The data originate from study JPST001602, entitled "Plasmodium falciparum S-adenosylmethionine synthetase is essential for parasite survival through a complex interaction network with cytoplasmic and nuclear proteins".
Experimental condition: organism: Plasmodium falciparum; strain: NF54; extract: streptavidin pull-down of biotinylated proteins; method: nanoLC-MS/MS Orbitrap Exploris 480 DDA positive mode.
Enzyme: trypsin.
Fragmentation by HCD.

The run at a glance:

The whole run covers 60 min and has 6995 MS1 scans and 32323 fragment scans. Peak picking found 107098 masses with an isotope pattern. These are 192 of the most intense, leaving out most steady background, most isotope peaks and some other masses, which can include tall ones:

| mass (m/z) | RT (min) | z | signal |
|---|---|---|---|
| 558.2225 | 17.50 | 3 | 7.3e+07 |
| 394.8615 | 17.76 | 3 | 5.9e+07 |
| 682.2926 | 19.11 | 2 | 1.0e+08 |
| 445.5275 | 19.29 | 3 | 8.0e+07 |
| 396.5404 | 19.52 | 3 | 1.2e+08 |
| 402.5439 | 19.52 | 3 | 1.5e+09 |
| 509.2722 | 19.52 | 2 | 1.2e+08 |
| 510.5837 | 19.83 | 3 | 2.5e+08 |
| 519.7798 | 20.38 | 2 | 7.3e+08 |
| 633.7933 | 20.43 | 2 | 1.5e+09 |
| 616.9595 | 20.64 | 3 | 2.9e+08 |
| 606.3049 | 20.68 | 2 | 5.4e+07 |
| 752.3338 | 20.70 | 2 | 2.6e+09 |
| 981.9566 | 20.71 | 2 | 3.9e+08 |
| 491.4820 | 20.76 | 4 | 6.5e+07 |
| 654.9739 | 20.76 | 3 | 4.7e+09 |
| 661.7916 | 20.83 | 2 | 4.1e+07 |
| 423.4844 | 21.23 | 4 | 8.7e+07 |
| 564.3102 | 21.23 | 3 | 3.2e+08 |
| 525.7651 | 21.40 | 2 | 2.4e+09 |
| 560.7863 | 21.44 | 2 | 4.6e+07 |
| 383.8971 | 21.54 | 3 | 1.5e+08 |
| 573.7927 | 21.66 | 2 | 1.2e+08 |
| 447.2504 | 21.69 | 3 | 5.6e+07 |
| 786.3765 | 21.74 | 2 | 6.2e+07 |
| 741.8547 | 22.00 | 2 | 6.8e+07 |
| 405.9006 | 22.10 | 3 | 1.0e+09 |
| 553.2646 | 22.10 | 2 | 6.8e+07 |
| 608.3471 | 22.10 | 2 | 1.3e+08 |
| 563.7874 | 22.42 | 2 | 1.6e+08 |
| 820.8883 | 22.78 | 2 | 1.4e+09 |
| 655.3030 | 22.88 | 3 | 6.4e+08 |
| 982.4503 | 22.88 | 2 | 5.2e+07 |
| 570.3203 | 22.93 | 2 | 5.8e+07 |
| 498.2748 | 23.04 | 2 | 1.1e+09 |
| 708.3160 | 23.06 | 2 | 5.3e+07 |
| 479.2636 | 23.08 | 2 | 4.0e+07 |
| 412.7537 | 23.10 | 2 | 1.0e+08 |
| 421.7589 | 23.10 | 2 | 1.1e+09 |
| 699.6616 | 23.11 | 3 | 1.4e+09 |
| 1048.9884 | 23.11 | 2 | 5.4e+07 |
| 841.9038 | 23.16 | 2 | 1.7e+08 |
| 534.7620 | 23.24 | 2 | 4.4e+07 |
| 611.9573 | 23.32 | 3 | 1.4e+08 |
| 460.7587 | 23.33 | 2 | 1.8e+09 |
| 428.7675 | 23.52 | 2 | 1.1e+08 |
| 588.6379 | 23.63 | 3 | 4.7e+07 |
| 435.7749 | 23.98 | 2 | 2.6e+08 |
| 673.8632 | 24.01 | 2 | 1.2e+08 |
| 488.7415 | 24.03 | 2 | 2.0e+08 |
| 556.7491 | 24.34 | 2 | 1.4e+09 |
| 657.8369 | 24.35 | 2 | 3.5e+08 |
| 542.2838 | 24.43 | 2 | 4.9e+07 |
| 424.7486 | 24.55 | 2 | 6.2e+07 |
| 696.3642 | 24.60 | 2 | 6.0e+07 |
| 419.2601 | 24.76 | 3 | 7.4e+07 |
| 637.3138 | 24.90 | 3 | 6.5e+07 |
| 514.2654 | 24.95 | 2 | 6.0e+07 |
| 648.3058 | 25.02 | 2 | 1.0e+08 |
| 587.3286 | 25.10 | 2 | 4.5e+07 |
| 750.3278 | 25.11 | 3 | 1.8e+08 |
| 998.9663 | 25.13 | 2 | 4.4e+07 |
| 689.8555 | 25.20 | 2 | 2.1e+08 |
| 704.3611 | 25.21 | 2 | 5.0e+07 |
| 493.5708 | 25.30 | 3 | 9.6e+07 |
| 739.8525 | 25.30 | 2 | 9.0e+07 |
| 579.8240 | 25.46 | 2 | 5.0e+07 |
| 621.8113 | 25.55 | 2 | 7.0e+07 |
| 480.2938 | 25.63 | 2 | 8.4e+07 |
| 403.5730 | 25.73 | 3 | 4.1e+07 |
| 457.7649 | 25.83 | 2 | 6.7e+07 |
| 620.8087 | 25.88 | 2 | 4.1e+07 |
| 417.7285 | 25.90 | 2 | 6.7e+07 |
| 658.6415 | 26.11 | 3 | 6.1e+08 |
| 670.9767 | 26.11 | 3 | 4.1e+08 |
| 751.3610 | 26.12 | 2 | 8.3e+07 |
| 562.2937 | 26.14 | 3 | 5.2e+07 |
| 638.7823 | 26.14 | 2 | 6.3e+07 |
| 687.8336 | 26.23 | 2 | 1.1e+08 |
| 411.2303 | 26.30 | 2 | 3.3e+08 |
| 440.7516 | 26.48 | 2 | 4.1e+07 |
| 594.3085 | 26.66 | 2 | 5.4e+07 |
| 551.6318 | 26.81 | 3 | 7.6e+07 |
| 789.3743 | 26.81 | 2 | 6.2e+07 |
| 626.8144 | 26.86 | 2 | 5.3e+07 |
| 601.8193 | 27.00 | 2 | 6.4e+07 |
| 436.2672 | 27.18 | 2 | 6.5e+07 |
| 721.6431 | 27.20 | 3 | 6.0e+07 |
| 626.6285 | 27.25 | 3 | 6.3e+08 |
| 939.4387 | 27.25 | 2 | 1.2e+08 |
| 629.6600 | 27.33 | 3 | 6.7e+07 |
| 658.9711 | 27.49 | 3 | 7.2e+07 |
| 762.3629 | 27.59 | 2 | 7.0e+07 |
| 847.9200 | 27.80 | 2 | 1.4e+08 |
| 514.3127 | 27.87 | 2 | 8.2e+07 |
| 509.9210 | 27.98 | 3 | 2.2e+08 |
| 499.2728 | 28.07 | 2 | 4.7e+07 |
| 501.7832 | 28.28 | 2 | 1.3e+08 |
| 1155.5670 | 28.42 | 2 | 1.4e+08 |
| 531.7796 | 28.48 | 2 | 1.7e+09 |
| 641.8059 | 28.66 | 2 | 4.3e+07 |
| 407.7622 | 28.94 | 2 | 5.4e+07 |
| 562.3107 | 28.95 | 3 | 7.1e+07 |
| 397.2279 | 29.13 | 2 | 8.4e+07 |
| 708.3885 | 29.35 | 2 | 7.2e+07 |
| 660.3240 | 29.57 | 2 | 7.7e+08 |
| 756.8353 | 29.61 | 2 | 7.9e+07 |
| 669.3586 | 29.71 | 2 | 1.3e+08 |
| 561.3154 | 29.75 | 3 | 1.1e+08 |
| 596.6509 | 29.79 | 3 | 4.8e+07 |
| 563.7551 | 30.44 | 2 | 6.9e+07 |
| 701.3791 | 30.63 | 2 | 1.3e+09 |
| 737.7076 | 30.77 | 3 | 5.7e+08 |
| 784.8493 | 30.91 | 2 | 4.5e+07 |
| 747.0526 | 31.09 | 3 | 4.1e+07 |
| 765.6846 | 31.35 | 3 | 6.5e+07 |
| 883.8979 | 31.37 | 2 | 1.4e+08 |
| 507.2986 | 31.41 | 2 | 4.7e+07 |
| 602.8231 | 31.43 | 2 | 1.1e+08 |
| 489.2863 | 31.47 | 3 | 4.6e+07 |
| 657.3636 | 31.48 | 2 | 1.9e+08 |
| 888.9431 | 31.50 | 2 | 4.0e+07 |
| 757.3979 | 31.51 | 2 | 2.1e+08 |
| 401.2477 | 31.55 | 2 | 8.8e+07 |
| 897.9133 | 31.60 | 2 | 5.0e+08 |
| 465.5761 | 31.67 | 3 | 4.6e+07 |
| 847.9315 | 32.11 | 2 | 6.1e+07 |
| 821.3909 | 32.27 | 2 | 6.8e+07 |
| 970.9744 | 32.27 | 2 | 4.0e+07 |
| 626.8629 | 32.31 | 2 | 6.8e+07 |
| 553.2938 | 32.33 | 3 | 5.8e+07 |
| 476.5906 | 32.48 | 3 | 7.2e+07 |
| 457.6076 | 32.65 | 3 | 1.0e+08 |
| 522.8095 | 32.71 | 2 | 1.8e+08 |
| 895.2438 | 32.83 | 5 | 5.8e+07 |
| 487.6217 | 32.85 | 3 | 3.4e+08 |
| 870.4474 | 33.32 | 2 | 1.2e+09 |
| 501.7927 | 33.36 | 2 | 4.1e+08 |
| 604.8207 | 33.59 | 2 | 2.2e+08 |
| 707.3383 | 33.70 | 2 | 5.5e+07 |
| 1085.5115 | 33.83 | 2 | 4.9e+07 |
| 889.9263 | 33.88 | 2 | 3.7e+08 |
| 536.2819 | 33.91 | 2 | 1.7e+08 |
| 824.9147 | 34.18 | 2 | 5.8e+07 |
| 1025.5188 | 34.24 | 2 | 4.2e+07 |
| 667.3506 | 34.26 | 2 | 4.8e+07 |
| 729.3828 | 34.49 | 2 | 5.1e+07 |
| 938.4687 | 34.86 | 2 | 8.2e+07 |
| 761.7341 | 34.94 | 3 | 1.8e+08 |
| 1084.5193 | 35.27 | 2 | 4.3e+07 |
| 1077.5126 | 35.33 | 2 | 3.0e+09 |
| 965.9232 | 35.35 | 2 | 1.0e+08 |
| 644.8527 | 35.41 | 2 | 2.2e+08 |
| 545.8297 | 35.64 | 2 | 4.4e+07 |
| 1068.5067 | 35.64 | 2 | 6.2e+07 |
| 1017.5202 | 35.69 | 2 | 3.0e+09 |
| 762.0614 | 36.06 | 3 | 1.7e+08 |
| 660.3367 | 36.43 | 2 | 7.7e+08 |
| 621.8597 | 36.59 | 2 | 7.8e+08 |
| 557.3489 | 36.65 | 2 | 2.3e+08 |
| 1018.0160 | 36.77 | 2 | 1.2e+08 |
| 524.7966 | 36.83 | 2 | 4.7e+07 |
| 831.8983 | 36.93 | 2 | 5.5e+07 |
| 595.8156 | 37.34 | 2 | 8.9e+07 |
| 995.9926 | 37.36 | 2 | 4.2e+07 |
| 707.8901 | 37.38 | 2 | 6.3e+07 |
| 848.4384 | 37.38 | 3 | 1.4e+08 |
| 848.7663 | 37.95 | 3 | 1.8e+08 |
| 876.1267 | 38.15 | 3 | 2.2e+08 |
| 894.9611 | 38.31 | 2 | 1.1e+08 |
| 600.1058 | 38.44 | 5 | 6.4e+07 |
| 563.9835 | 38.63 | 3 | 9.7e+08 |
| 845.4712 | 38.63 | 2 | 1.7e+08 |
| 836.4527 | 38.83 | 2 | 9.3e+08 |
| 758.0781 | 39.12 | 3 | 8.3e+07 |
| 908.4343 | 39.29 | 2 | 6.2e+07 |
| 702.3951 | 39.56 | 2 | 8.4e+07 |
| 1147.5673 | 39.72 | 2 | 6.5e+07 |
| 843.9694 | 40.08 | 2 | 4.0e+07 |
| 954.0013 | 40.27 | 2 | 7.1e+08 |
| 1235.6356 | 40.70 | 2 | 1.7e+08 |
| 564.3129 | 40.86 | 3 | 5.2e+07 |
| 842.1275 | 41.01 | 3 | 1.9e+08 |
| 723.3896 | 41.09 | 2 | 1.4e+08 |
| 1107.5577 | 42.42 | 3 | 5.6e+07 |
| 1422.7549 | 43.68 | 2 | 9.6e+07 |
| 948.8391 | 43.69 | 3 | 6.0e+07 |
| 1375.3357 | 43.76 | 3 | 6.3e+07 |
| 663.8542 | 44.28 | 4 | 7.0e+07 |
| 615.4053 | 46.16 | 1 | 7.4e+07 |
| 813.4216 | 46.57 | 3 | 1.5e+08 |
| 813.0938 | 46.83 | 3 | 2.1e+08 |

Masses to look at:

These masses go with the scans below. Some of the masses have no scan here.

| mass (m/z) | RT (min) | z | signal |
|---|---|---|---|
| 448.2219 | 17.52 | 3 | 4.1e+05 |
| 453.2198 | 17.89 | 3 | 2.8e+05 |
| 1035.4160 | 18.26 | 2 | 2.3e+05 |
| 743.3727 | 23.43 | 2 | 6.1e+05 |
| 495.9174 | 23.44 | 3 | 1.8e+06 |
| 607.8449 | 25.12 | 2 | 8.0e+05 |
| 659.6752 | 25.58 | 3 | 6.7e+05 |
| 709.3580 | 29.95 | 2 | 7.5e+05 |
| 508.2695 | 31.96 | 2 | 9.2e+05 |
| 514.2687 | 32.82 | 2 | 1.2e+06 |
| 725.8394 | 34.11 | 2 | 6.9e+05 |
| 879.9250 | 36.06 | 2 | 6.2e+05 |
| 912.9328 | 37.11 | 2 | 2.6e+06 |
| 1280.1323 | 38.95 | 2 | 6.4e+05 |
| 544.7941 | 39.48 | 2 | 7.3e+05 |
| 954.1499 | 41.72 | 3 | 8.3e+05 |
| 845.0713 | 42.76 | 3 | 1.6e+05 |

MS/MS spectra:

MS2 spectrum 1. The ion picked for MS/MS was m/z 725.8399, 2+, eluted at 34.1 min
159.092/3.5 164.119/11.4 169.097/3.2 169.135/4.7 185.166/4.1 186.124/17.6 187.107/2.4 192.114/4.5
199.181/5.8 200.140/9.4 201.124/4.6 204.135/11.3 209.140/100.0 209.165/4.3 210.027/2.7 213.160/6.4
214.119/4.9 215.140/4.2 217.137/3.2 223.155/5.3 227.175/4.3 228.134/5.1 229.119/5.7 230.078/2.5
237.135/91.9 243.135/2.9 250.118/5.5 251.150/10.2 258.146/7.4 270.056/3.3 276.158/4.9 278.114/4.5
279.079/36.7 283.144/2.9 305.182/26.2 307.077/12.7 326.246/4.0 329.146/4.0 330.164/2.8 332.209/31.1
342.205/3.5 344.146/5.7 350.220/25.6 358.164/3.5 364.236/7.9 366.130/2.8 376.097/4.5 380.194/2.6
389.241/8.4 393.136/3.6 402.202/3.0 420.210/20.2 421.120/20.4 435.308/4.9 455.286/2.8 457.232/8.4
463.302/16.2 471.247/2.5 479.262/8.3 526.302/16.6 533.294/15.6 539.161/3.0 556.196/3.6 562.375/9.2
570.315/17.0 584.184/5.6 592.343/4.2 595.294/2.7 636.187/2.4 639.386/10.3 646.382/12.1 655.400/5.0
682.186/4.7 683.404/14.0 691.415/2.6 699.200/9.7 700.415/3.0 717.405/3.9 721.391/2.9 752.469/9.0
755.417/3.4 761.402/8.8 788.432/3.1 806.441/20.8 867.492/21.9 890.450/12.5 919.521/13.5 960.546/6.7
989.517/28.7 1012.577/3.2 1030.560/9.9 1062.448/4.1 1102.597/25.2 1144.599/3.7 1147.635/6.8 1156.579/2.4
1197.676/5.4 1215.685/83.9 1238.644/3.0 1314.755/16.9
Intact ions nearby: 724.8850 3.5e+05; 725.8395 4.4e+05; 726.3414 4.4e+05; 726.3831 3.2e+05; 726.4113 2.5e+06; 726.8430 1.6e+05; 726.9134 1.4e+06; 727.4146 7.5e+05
Ions assigned:
276.158 y2
389.241 y3
526.302 y4
639.386 y5
752.469 y6
867.492 y7
1030.560 y8
1144.599 y9
307.077 b2
421.120 b3
584.184 b4
1062.448 b8
258.146 y2-H2O
682.186 b5-NH3
279.079 a2
Peptide call: C(+39.99)YNYDLLHIEK, fair, 75%; alternatively another sequence or form, speculative, 25%

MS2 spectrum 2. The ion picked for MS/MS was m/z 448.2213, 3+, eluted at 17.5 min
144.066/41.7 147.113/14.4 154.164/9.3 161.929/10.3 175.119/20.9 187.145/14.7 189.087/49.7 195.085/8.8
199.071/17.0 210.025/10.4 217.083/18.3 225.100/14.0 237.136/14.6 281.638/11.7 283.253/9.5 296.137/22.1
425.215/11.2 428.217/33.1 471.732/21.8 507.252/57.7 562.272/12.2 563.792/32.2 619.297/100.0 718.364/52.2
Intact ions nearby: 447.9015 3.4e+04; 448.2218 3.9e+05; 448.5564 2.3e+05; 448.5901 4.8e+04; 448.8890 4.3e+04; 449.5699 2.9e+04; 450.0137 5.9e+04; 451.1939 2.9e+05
Ions assigned:
175.119 y1
425.215 y3
562.272 y4
281.638 y4++
619.297 y5
718.364 y6
428.217 y7++
471.732 y8++
507.252 y9++
563.792 y10++
217.083 b2
199.071 b2-H2O
189.087 a2
225.100 internal SH
237.136 internal HV
296.137 internal ASH
Peptide call: DTLASHVGHYSR, firm, 99%

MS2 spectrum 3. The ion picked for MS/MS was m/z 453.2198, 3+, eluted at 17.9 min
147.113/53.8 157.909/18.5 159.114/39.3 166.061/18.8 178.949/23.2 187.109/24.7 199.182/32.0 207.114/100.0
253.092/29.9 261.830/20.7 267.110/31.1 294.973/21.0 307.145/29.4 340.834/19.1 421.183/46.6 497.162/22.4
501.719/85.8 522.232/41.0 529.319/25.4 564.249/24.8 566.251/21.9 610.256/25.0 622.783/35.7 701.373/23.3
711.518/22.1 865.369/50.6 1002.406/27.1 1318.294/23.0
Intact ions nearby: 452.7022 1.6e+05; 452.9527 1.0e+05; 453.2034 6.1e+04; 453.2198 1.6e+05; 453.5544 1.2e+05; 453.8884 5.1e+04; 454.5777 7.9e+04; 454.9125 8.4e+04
Ions assigned:
147.113 y1
307.145 y2
421.183 y3
522.232 y4
865.369 y7
501.719 y8++
566.251 y9++
622.783 y10++
199.182 a2
253.092 internal HD
267.110 internal EH
497.162 internal EHDD
Peptide call: ILEHDDITNC(+57.02)K, firm, 99%

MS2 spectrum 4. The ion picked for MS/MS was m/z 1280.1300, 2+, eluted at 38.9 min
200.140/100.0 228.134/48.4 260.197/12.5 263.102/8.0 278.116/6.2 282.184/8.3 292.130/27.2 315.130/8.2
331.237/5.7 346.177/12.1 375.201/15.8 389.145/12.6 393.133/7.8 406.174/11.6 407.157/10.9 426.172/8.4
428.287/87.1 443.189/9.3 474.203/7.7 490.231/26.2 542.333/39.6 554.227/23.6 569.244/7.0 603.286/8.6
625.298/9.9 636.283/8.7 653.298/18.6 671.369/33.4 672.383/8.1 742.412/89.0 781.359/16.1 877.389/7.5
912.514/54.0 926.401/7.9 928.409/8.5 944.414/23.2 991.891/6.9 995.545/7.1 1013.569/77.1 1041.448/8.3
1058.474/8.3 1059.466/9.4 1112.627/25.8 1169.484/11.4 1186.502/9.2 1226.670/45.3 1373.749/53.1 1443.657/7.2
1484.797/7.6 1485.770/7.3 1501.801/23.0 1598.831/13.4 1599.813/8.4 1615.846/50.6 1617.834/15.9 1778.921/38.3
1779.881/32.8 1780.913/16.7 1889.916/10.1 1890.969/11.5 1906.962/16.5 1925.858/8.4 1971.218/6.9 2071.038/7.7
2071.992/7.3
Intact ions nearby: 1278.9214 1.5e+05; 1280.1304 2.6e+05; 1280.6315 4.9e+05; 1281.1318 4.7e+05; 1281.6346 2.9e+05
Ions assigned:
260.197 y2
331.237 y3
428.287 y4
542.333 y5
671.369 y6
742.412 y7
912.514 y9
1013.569 y10
1112.627 y11
1226.670 y12
1373.749 y13
1501.801 y14
1615.846 y15
1778.921 y16
1906.962 y17
228.134 b2
375.201 b3
490.231 b4
653.298 b5
781.359 b6
944.414 b7
1058.474 b8
1186.502 b9
995.545 y10-H2O
1484.797 y14-NH3
1598.831 y15-NH3
1889.916 y17-NH3
926.401 b7-H2O
1041.448 b8-NH3
1169.484 b9-NH3
200.140 a2
625.298 a5
263.102 internal FD
278.116 internal YN
292.130 internal YQ
315.130 internal AEN
406.174 internal QYN
407.157 internal DYQ
554.227 internal FDYQ
Peptide call: NIFDYQYNQFNVTGIAENPALK, firm, 99%

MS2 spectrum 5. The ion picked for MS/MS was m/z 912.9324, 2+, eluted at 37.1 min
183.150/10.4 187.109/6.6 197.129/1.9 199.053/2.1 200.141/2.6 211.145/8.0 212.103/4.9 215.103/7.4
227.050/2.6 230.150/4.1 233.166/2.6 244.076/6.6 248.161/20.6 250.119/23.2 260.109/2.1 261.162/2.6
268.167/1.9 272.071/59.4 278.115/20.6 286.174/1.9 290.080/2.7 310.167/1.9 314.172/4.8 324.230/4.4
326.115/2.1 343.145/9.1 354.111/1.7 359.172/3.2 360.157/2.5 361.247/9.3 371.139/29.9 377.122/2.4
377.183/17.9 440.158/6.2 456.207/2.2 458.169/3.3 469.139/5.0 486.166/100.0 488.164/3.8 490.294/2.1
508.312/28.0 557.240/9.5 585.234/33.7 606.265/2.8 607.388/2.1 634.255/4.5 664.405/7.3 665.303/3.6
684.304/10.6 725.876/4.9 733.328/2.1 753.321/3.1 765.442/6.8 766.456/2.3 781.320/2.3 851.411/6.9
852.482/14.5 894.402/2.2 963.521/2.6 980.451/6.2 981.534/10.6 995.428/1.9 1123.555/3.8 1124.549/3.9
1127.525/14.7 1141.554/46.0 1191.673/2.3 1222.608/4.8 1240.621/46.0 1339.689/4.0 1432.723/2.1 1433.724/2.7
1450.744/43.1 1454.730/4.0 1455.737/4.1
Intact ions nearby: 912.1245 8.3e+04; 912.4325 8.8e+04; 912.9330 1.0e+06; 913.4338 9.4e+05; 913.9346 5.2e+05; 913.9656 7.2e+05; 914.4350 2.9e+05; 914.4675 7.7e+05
Ions assigned:
981.534 y8
1141.554 y9
1240.621 y10
585.234 b5
684.304 b6
963.521 y8-H2O
1123.555 y9-H2O
1222.608 y10-H2O
268.167 a3
557.240 a5
1124.549 y9-H2O iso1
Peptide call: TPPEC(+57.02)VC(+57.02)SLPFHPQR, tentative, 60%; alternatively another sequence or form, tentative, 40%

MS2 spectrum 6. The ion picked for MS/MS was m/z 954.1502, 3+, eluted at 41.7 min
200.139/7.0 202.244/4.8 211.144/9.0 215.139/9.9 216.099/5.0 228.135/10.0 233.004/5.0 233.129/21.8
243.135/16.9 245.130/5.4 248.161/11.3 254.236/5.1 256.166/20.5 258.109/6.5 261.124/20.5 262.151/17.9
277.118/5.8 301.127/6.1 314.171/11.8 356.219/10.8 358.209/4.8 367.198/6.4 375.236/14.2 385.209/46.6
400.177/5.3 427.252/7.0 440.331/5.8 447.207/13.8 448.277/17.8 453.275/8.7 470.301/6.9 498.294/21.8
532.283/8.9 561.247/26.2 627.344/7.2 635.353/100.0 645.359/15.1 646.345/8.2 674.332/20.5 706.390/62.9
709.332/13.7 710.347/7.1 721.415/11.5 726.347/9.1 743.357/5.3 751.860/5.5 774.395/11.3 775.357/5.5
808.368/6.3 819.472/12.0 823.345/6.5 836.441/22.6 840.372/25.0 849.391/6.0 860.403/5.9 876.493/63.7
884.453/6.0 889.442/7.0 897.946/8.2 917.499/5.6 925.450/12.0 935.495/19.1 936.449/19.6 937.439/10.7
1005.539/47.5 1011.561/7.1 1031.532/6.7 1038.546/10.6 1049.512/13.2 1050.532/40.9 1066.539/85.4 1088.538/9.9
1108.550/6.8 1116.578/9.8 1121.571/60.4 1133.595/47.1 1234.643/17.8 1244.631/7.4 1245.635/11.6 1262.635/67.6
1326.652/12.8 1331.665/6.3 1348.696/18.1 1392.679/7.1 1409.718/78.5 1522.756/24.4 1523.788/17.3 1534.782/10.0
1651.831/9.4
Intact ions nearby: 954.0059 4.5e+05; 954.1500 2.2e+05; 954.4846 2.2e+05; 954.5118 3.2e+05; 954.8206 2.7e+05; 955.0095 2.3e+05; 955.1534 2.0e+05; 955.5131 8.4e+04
Ions assigned:
248.161 y2
448.277 y4
721.415 y7
836.441 y8
935.495 y9
1050.532 y10
1121.571 y11
1234.643 y12
1348.696 y13
1534.782 y14
897.946 y16++
1133.595 y20++
228.135 b2
709.332 b6
840.372 b7
1066.539 b9
1326.652 b11
917.499 y9-H2O
1331.665 y13-NH3
889.442 y16-NH3++
823.345 b7-NH3
1049.512 b9-NH3
200.139 a2
1038.546 a9
447.207 internal PYW
561.247 internal PYWN
674.332 internal PYWNL
Peptide call: NLETHNMLIPYWNLADVDSSVSLTK, firm, 99%
Probable co-eluting peptide: AALELFEQEGLAPYLSR, 2+, precursor 954.00. Ions: b3 256.166, y2 262.151, y3 375.236, b4 385.209, b5 498.294, y5 635.353, b6 645.359, y6 706.390, y7 819.472, y8 876.493, y9 1005.539, y11 1262.635, y12 1409.718, y14 1651.831

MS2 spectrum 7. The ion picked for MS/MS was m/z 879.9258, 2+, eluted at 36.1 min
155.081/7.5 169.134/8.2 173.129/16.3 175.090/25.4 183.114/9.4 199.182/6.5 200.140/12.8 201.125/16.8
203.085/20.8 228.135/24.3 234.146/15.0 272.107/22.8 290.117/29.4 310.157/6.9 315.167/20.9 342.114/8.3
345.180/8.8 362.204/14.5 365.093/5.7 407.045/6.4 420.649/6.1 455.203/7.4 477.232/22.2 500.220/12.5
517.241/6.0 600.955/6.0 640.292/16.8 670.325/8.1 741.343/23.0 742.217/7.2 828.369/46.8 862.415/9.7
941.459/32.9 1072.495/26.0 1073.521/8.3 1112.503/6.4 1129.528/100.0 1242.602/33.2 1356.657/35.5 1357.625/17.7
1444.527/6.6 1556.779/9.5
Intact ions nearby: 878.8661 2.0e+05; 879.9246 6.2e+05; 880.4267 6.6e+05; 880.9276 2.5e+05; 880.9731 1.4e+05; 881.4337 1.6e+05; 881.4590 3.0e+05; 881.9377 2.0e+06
Ions assigned:
234.146 y2
362.204 y3
477.232 y4
640.292 y5
741.343 y6
828.369 y7
941.459 y8
1072.495 y9
1129.528 y10
1242.602 y11
1356.657 y12
1556.779 y14
203.085 b2
290.117 b3
517.241 b5
345.180 y3-NH3
1112.503 y10-NH3
272.107 b3-H2O
500.220 b5-NH3
670.325 b7-NH3
175.090 a2
173.129 internal SL-CO
183.114 internal SL-H2O
200.140 internal LN-CO
201.125 internal SL
228.135 internal LN
315.167 internal SLN
Peptide call: AMSLNLGMLSTYDQSK, firm, 99%

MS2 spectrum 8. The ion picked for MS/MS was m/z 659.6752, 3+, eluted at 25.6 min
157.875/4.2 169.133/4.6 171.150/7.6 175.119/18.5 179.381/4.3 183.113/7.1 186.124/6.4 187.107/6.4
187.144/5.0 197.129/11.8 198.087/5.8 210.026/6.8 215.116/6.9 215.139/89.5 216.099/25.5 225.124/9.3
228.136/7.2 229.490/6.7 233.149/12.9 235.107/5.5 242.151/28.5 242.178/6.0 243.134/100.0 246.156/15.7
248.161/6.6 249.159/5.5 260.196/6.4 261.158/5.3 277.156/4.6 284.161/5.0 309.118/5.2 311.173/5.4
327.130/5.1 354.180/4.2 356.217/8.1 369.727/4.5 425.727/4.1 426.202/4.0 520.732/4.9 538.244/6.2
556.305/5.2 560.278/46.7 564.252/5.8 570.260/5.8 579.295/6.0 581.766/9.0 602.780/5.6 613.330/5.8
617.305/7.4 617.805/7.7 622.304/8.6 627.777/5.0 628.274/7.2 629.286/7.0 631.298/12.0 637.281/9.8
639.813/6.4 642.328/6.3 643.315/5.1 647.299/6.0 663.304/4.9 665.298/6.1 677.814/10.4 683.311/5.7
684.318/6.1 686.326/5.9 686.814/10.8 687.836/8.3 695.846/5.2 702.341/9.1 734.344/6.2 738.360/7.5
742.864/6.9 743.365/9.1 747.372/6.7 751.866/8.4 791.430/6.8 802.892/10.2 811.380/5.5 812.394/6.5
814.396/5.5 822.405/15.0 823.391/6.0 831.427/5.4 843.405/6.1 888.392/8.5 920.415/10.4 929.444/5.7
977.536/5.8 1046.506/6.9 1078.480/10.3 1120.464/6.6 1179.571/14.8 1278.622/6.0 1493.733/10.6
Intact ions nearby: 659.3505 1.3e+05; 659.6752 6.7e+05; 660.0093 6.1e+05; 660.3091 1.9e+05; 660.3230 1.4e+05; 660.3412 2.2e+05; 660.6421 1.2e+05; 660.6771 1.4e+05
Ions assigned:
233.149 y2
556.305 y5
613.330 y6
1179.571 y11
1278.622 y12
639.813 y12++
1493.733 y14
747.372 y14++
243.134 b2
356.217 b3
823.391 b15++
738.360 y14-H2O++
802.892 y15-NH3++
225.124 b2-H2O
702.341 b13-H2O++
814.396 b15-H2O++
215.139 a2
Peptide call: LEIQSQVDSQHVGHSVLT, firm, 99%

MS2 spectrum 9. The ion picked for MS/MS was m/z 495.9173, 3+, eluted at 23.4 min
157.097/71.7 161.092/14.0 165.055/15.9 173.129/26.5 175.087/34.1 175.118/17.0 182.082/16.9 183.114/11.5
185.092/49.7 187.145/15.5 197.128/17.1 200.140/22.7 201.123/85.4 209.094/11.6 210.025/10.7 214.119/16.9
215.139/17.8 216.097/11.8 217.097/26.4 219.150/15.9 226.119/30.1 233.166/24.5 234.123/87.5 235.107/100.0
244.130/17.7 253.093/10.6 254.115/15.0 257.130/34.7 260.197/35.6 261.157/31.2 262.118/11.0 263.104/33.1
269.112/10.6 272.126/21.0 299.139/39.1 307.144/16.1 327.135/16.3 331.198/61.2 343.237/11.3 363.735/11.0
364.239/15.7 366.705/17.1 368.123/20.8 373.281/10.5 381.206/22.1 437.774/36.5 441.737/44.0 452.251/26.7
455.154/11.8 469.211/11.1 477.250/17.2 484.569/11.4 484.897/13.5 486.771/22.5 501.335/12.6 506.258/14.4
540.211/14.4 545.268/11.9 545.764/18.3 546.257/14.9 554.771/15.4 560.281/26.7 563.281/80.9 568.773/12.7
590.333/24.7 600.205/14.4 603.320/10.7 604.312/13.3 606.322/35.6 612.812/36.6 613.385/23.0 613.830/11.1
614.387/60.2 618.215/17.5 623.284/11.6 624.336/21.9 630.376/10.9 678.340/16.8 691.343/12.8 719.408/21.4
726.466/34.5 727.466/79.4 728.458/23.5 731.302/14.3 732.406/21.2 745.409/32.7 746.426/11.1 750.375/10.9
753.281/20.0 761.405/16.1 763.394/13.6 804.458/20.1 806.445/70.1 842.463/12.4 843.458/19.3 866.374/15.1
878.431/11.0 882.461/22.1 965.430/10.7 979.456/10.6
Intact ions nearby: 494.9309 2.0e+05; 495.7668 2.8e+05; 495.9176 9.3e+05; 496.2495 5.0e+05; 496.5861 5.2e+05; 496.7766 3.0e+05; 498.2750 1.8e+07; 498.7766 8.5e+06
Ions assigned:
260.197 y2
373.281 y3
187.145 y3++
501.335 y4
630.376 y5
745.409 y6
882.461 y7
441.737 y7++
506.258 y8++
563.281 y9++
612.812 y10++
262.118 b2
554.771 y9-NH3++
234.123 a2
Peptide call: NFVNEHDEQLIK, firm, 99%

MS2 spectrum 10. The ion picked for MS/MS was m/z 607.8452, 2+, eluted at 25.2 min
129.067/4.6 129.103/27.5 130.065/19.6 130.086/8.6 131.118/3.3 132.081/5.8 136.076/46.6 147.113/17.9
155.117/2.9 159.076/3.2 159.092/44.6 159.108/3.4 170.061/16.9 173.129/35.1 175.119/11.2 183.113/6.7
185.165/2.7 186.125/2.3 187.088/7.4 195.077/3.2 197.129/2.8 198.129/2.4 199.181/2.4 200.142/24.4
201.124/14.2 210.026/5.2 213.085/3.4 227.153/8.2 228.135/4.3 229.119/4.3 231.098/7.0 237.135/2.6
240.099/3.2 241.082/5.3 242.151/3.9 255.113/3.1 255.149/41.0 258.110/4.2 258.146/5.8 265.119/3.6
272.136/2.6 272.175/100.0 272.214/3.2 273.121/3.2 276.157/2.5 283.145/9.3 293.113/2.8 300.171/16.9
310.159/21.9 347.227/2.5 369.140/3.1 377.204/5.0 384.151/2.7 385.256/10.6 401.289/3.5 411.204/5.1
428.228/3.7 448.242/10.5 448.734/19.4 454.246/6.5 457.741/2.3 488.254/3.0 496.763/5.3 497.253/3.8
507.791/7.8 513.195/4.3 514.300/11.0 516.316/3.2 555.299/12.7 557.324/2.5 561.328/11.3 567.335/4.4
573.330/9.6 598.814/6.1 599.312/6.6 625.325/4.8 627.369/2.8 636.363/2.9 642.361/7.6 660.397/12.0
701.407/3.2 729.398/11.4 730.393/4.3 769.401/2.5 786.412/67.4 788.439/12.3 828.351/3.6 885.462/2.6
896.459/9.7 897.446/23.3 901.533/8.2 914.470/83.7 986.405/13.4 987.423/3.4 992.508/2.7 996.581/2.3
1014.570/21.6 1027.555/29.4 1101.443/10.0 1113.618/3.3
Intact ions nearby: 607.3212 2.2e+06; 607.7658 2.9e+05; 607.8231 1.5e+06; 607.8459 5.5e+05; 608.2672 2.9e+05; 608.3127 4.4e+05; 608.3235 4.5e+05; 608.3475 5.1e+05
Ions assigned:
147.113 y1
276.157 y2
377.204 y3
448.242 y4
561.328 y5
660.397 y6
1014.570 y7
507.791 y7++
557.324 y8++
201.124 b2
555.299 b3
129.103 y1-H2O
130.086 y1-NH3
258.146 y2-H2O
183.113 b2-H2O
636.363 b4-H2O
173.129 a2
Peptide call: TVK(+226.08)VIATEK, good, 90%

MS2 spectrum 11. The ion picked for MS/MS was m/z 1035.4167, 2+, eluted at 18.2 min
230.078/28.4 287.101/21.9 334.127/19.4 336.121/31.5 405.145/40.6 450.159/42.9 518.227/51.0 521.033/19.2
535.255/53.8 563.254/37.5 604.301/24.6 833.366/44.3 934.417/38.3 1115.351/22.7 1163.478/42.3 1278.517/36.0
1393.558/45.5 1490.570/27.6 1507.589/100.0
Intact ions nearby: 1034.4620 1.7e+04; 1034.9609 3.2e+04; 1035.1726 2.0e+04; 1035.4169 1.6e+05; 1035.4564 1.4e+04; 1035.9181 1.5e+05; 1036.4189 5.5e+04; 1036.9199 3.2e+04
Ions assigned:
604.301 y5
833.366 y7
934.417 y8
1163.478 y10
1278.517 y11
1393.558 y12
1507.589 y13
336.121 b3
450.159 b4
563.254 b5
1490.570 y13-NH3
535.255 a5
230.078 internal DN
287.101 internal GDN
Peptide call: YGDNINDDDNTNDDDNIK, firm, 99%

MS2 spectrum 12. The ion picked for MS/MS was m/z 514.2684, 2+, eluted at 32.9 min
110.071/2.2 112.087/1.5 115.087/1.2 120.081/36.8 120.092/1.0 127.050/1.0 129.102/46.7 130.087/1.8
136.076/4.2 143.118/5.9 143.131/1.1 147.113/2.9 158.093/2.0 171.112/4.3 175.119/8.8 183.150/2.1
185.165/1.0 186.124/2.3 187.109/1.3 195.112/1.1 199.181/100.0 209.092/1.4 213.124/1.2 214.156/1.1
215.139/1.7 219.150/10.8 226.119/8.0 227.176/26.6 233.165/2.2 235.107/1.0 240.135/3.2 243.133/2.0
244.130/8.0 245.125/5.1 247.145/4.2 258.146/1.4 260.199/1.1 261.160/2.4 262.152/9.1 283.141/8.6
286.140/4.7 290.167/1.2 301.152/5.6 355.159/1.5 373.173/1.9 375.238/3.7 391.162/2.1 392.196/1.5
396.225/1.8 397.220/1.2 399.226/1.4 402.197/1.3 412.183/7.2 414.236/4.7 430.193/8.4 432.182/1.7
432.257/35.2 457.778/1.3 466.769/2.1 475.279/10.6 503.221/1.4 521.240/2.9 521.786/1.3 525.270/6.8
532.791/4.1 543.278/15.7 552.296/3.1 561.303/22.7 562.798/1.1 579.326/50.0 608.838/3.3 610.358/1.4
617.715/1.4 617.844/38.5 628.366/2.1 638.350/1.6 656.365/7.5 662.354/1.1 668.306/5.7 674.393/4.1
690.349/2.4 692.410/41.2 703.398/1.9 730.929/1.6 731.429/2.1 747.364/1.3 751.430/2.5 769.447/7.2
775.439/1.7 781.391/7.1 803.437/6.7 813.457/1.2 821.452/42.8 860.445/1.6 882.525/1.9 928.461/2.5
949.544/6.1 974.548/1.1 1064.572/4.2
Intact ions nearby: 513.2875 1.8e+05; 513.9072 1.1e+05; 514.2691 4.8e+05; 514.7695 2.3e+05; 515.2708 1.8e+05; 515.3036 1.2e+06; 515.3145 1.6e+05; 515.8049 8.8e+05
Ions assigned:
147.113 y1
392.196 y3
521.240 y4
668.306 y5
781.391 y6
928.461 y7
247.145 b2
129.102 y1-H2O
130.087 y1-NH3
219.150 a2
120.081 immonium F
Peptide call: VFIFENMK, good, 90%

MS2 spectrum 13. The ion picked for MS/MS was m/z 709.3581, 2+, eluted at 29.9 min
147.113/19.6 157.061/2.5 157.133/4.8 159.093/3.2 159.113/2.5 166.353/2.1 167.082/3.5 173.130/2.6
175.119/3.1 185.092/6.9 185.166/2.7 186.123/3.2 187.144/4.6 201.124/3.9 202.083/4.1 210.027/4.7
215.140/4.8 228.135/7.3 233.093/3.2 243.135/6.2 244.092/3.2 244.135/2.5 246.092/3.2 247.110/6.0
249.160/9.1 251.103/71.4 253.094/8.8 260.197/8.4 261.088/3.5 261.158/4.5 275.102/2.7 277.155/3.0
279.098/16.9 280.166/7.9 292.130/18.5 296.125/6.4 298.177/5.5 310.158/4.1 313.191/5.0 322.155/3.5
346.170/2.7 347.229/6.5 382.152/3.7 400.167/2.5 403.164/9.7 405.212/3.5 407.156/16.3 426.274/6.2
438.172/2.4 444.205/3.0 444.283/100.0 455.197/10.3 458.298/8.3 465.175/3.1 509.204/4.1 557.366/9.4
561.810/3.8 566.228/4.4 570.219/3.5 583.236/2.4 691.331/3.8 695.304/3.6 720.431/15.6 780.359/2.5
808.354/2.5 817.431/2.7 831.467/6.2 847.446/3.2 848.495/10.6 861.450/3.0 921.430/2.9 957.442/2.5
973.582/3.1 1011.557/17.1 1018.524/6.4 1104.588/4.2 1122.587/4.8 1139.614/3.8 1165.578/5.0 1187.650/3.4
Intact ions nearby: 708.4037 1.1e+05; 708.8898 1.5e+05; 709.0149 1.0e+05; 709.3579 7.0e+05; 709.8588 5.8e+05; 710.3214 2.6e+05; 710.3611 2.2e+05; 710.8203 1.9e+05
Ions assigned:
147.113 y1
260.197 y2
347.229 y3
444.283 y4
557.366 y5
720.431 y6
848.495 y7
1011.557 y8
1139.614 y9
279.098 b2
407.156 b3
570.219 b4
426.274 y4-H2O
831.467 y7-NH3
1122.587 y9-NH3
261.088 b2-H2O
251.103 a2
167.082 internal PS-H2O
173.130 internal SI-CO
185.092 internal PS
201.124 internal SI
249.160 internal YI-CO
277.155 internal YI
280.166 internal IPS-H2O
292.130 internal YQ
298.177 internal IPS
405.212 internal QYI
455.197 internal YQY
Peptide call: DYQYQYIPSIK, firm, 99%

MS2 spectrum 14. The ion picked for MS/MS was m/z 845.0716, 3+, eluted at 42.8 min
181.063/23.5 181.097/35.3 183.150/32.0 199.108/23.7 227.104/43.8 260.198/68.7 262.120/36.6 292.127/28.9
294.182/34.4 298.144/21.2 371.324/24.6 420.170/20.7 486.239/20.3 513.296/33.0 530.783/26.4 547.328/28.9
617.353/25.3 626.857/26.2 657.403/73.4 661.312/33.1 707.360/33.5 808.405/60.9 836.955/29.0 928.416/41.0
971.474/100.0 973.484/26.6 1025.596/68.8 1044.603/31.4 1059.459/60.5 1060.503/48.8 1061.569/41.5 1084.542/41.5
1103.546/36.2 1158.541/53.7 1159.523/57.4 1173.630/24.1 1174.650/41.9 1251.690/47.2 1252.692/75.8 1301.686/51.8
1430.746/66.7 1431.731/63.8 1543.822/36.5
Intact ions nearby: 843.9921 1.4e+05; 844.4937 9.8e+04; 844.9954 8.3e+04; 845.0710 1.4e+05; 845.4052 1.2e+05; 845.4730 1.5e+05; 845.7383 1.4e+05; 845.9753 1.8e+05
Ions assigned:
294.182 y2
547.328 y5
707.360 y6
808.405 y7
971.474 y8
486.239 y8++
1084.542 y9
928.416 b8
1059.459 b9
1158.541 b10
Peptide call: YNVHGIEDMVYQLYTC(+57.02)GPVFK, good, 90%

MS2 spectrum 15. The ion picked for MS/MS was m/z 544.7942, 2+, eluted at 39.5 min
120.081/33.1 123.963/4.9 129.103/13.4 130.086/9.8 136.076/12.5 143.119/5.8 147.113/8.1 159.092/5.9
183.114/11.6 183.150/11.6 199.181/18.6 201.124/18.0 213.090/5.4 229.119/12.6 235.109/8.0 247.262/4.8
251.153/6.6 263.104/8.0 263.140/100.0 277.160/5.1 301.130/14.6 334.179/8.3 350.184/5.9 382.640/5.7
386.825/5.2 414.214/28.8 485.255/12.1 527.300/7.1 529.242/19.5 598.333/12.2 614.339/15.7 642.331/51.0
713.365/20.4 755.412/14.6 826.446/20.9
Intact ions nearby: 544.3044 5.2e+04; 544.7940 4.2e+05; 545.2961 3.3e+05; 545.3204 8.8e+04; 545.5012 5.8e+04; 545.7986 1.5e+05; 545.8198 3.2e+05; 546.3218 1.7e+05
Ions assigned:
147.113 y1
755.412 y6
826.446 y7
263.140 b2
334.179 b3
129.103 y1-H2O
130.086 y1-NH3
120.081 immonium F
136.076 immonium Y
Peptide call: YVAYFAQVK, good, 90%

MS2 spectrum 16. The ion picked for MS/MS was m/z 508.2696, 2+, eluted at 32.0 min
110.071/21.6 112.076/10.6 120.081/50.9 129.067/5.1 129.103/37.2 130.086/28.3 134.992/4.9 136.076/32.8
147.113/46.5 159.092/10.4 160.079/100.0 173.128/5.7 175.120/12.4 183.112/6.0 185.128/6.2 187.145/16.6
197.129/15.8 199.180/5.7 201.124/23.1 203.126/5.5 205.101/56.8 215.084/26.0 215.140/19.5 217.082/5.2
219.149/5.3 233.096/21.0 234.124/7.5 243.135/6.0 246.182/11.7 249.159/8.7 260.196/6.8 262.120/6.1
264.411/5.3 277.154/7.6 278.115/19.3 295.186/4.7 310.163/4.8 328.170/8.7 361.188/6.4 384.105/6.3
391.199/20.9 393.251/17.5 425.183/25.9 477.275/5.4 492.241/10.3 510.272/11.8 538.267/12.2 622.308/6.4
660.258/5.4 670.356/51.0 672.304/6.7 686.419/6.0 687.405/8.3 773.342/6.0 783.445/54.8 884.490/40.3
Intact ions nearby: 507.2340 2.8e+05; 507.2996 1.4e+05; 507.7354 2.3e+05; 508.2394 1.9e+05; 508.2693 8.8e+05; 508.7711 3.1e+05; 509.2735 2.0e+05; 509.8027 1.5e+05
Ions assigned:
147.113 y1
246.182 y2
393.251 y3
670.356 y5
783.445 y6
884.490 y7
233.096 b2
129.103 y1-H2O
130.086 y1-NH3
215.084 b2-H2O
328.170 b3-H2O
205.101 a2
187.145 internal TL-CO
197.129 internal TL-H2O
215.140 internal TL
234.124 internal NF-CO
249.159 internal LY-CO
262.120 internal NF
277.154 internal LY
278.115 internal YN
361.188 internal NFV
391.199 internal LYN
425.183 internal YNF
538.267 internal LYNF
120.081 immonium F
136.076 immonium Y
Peptide call: MTLYNFVK, firm, 99%

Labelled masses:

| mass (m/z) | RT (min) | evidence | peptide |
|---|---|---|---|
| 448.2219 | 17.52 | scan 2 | DTLASHVGHYSR |
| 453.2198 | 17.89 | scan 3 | ILEHDDITNC(+57.02)K |
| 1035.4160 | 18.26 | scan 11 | YGDNINDDDNTNDDDNIK |
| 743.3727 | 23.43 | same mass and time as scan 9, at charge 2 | NFVNEHDEQLIK |
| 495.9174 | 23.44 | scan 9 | NFVNEHDEQLIK |
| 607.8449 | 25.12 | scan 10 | TVK(+226.08)VIATEK |
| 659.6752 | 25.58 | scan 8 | LEIQSQVDSQHVGHSVLT |
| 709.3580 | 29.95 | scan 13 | DYQYQYIPSIK |
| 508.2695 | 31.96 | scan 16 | MTLYNFVK |
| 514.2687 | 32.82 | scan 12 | VFIFENMK |
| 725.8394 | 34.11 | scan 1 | C(+39.99)YNYDLLHIEK (uncertain) |
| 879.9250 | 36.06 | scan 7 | AMSLNLGMLSTYDQSK |
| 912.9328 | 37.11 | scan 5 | TPPEC(+57.02)VC(+57.02)SLPFHPQR (uncertain) |
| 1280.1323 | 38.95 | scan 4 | NIFDYQYNQFNVTGIAENPALK |
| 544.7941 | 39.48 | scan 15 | YVAYFAQVK |
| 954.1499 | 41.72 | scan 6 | NLETHNMLIPYWNLADVDSSVSLTK |
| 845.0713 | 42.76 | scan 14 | YNVHGIEDMVYQLYTC(+57.02)GPVFK |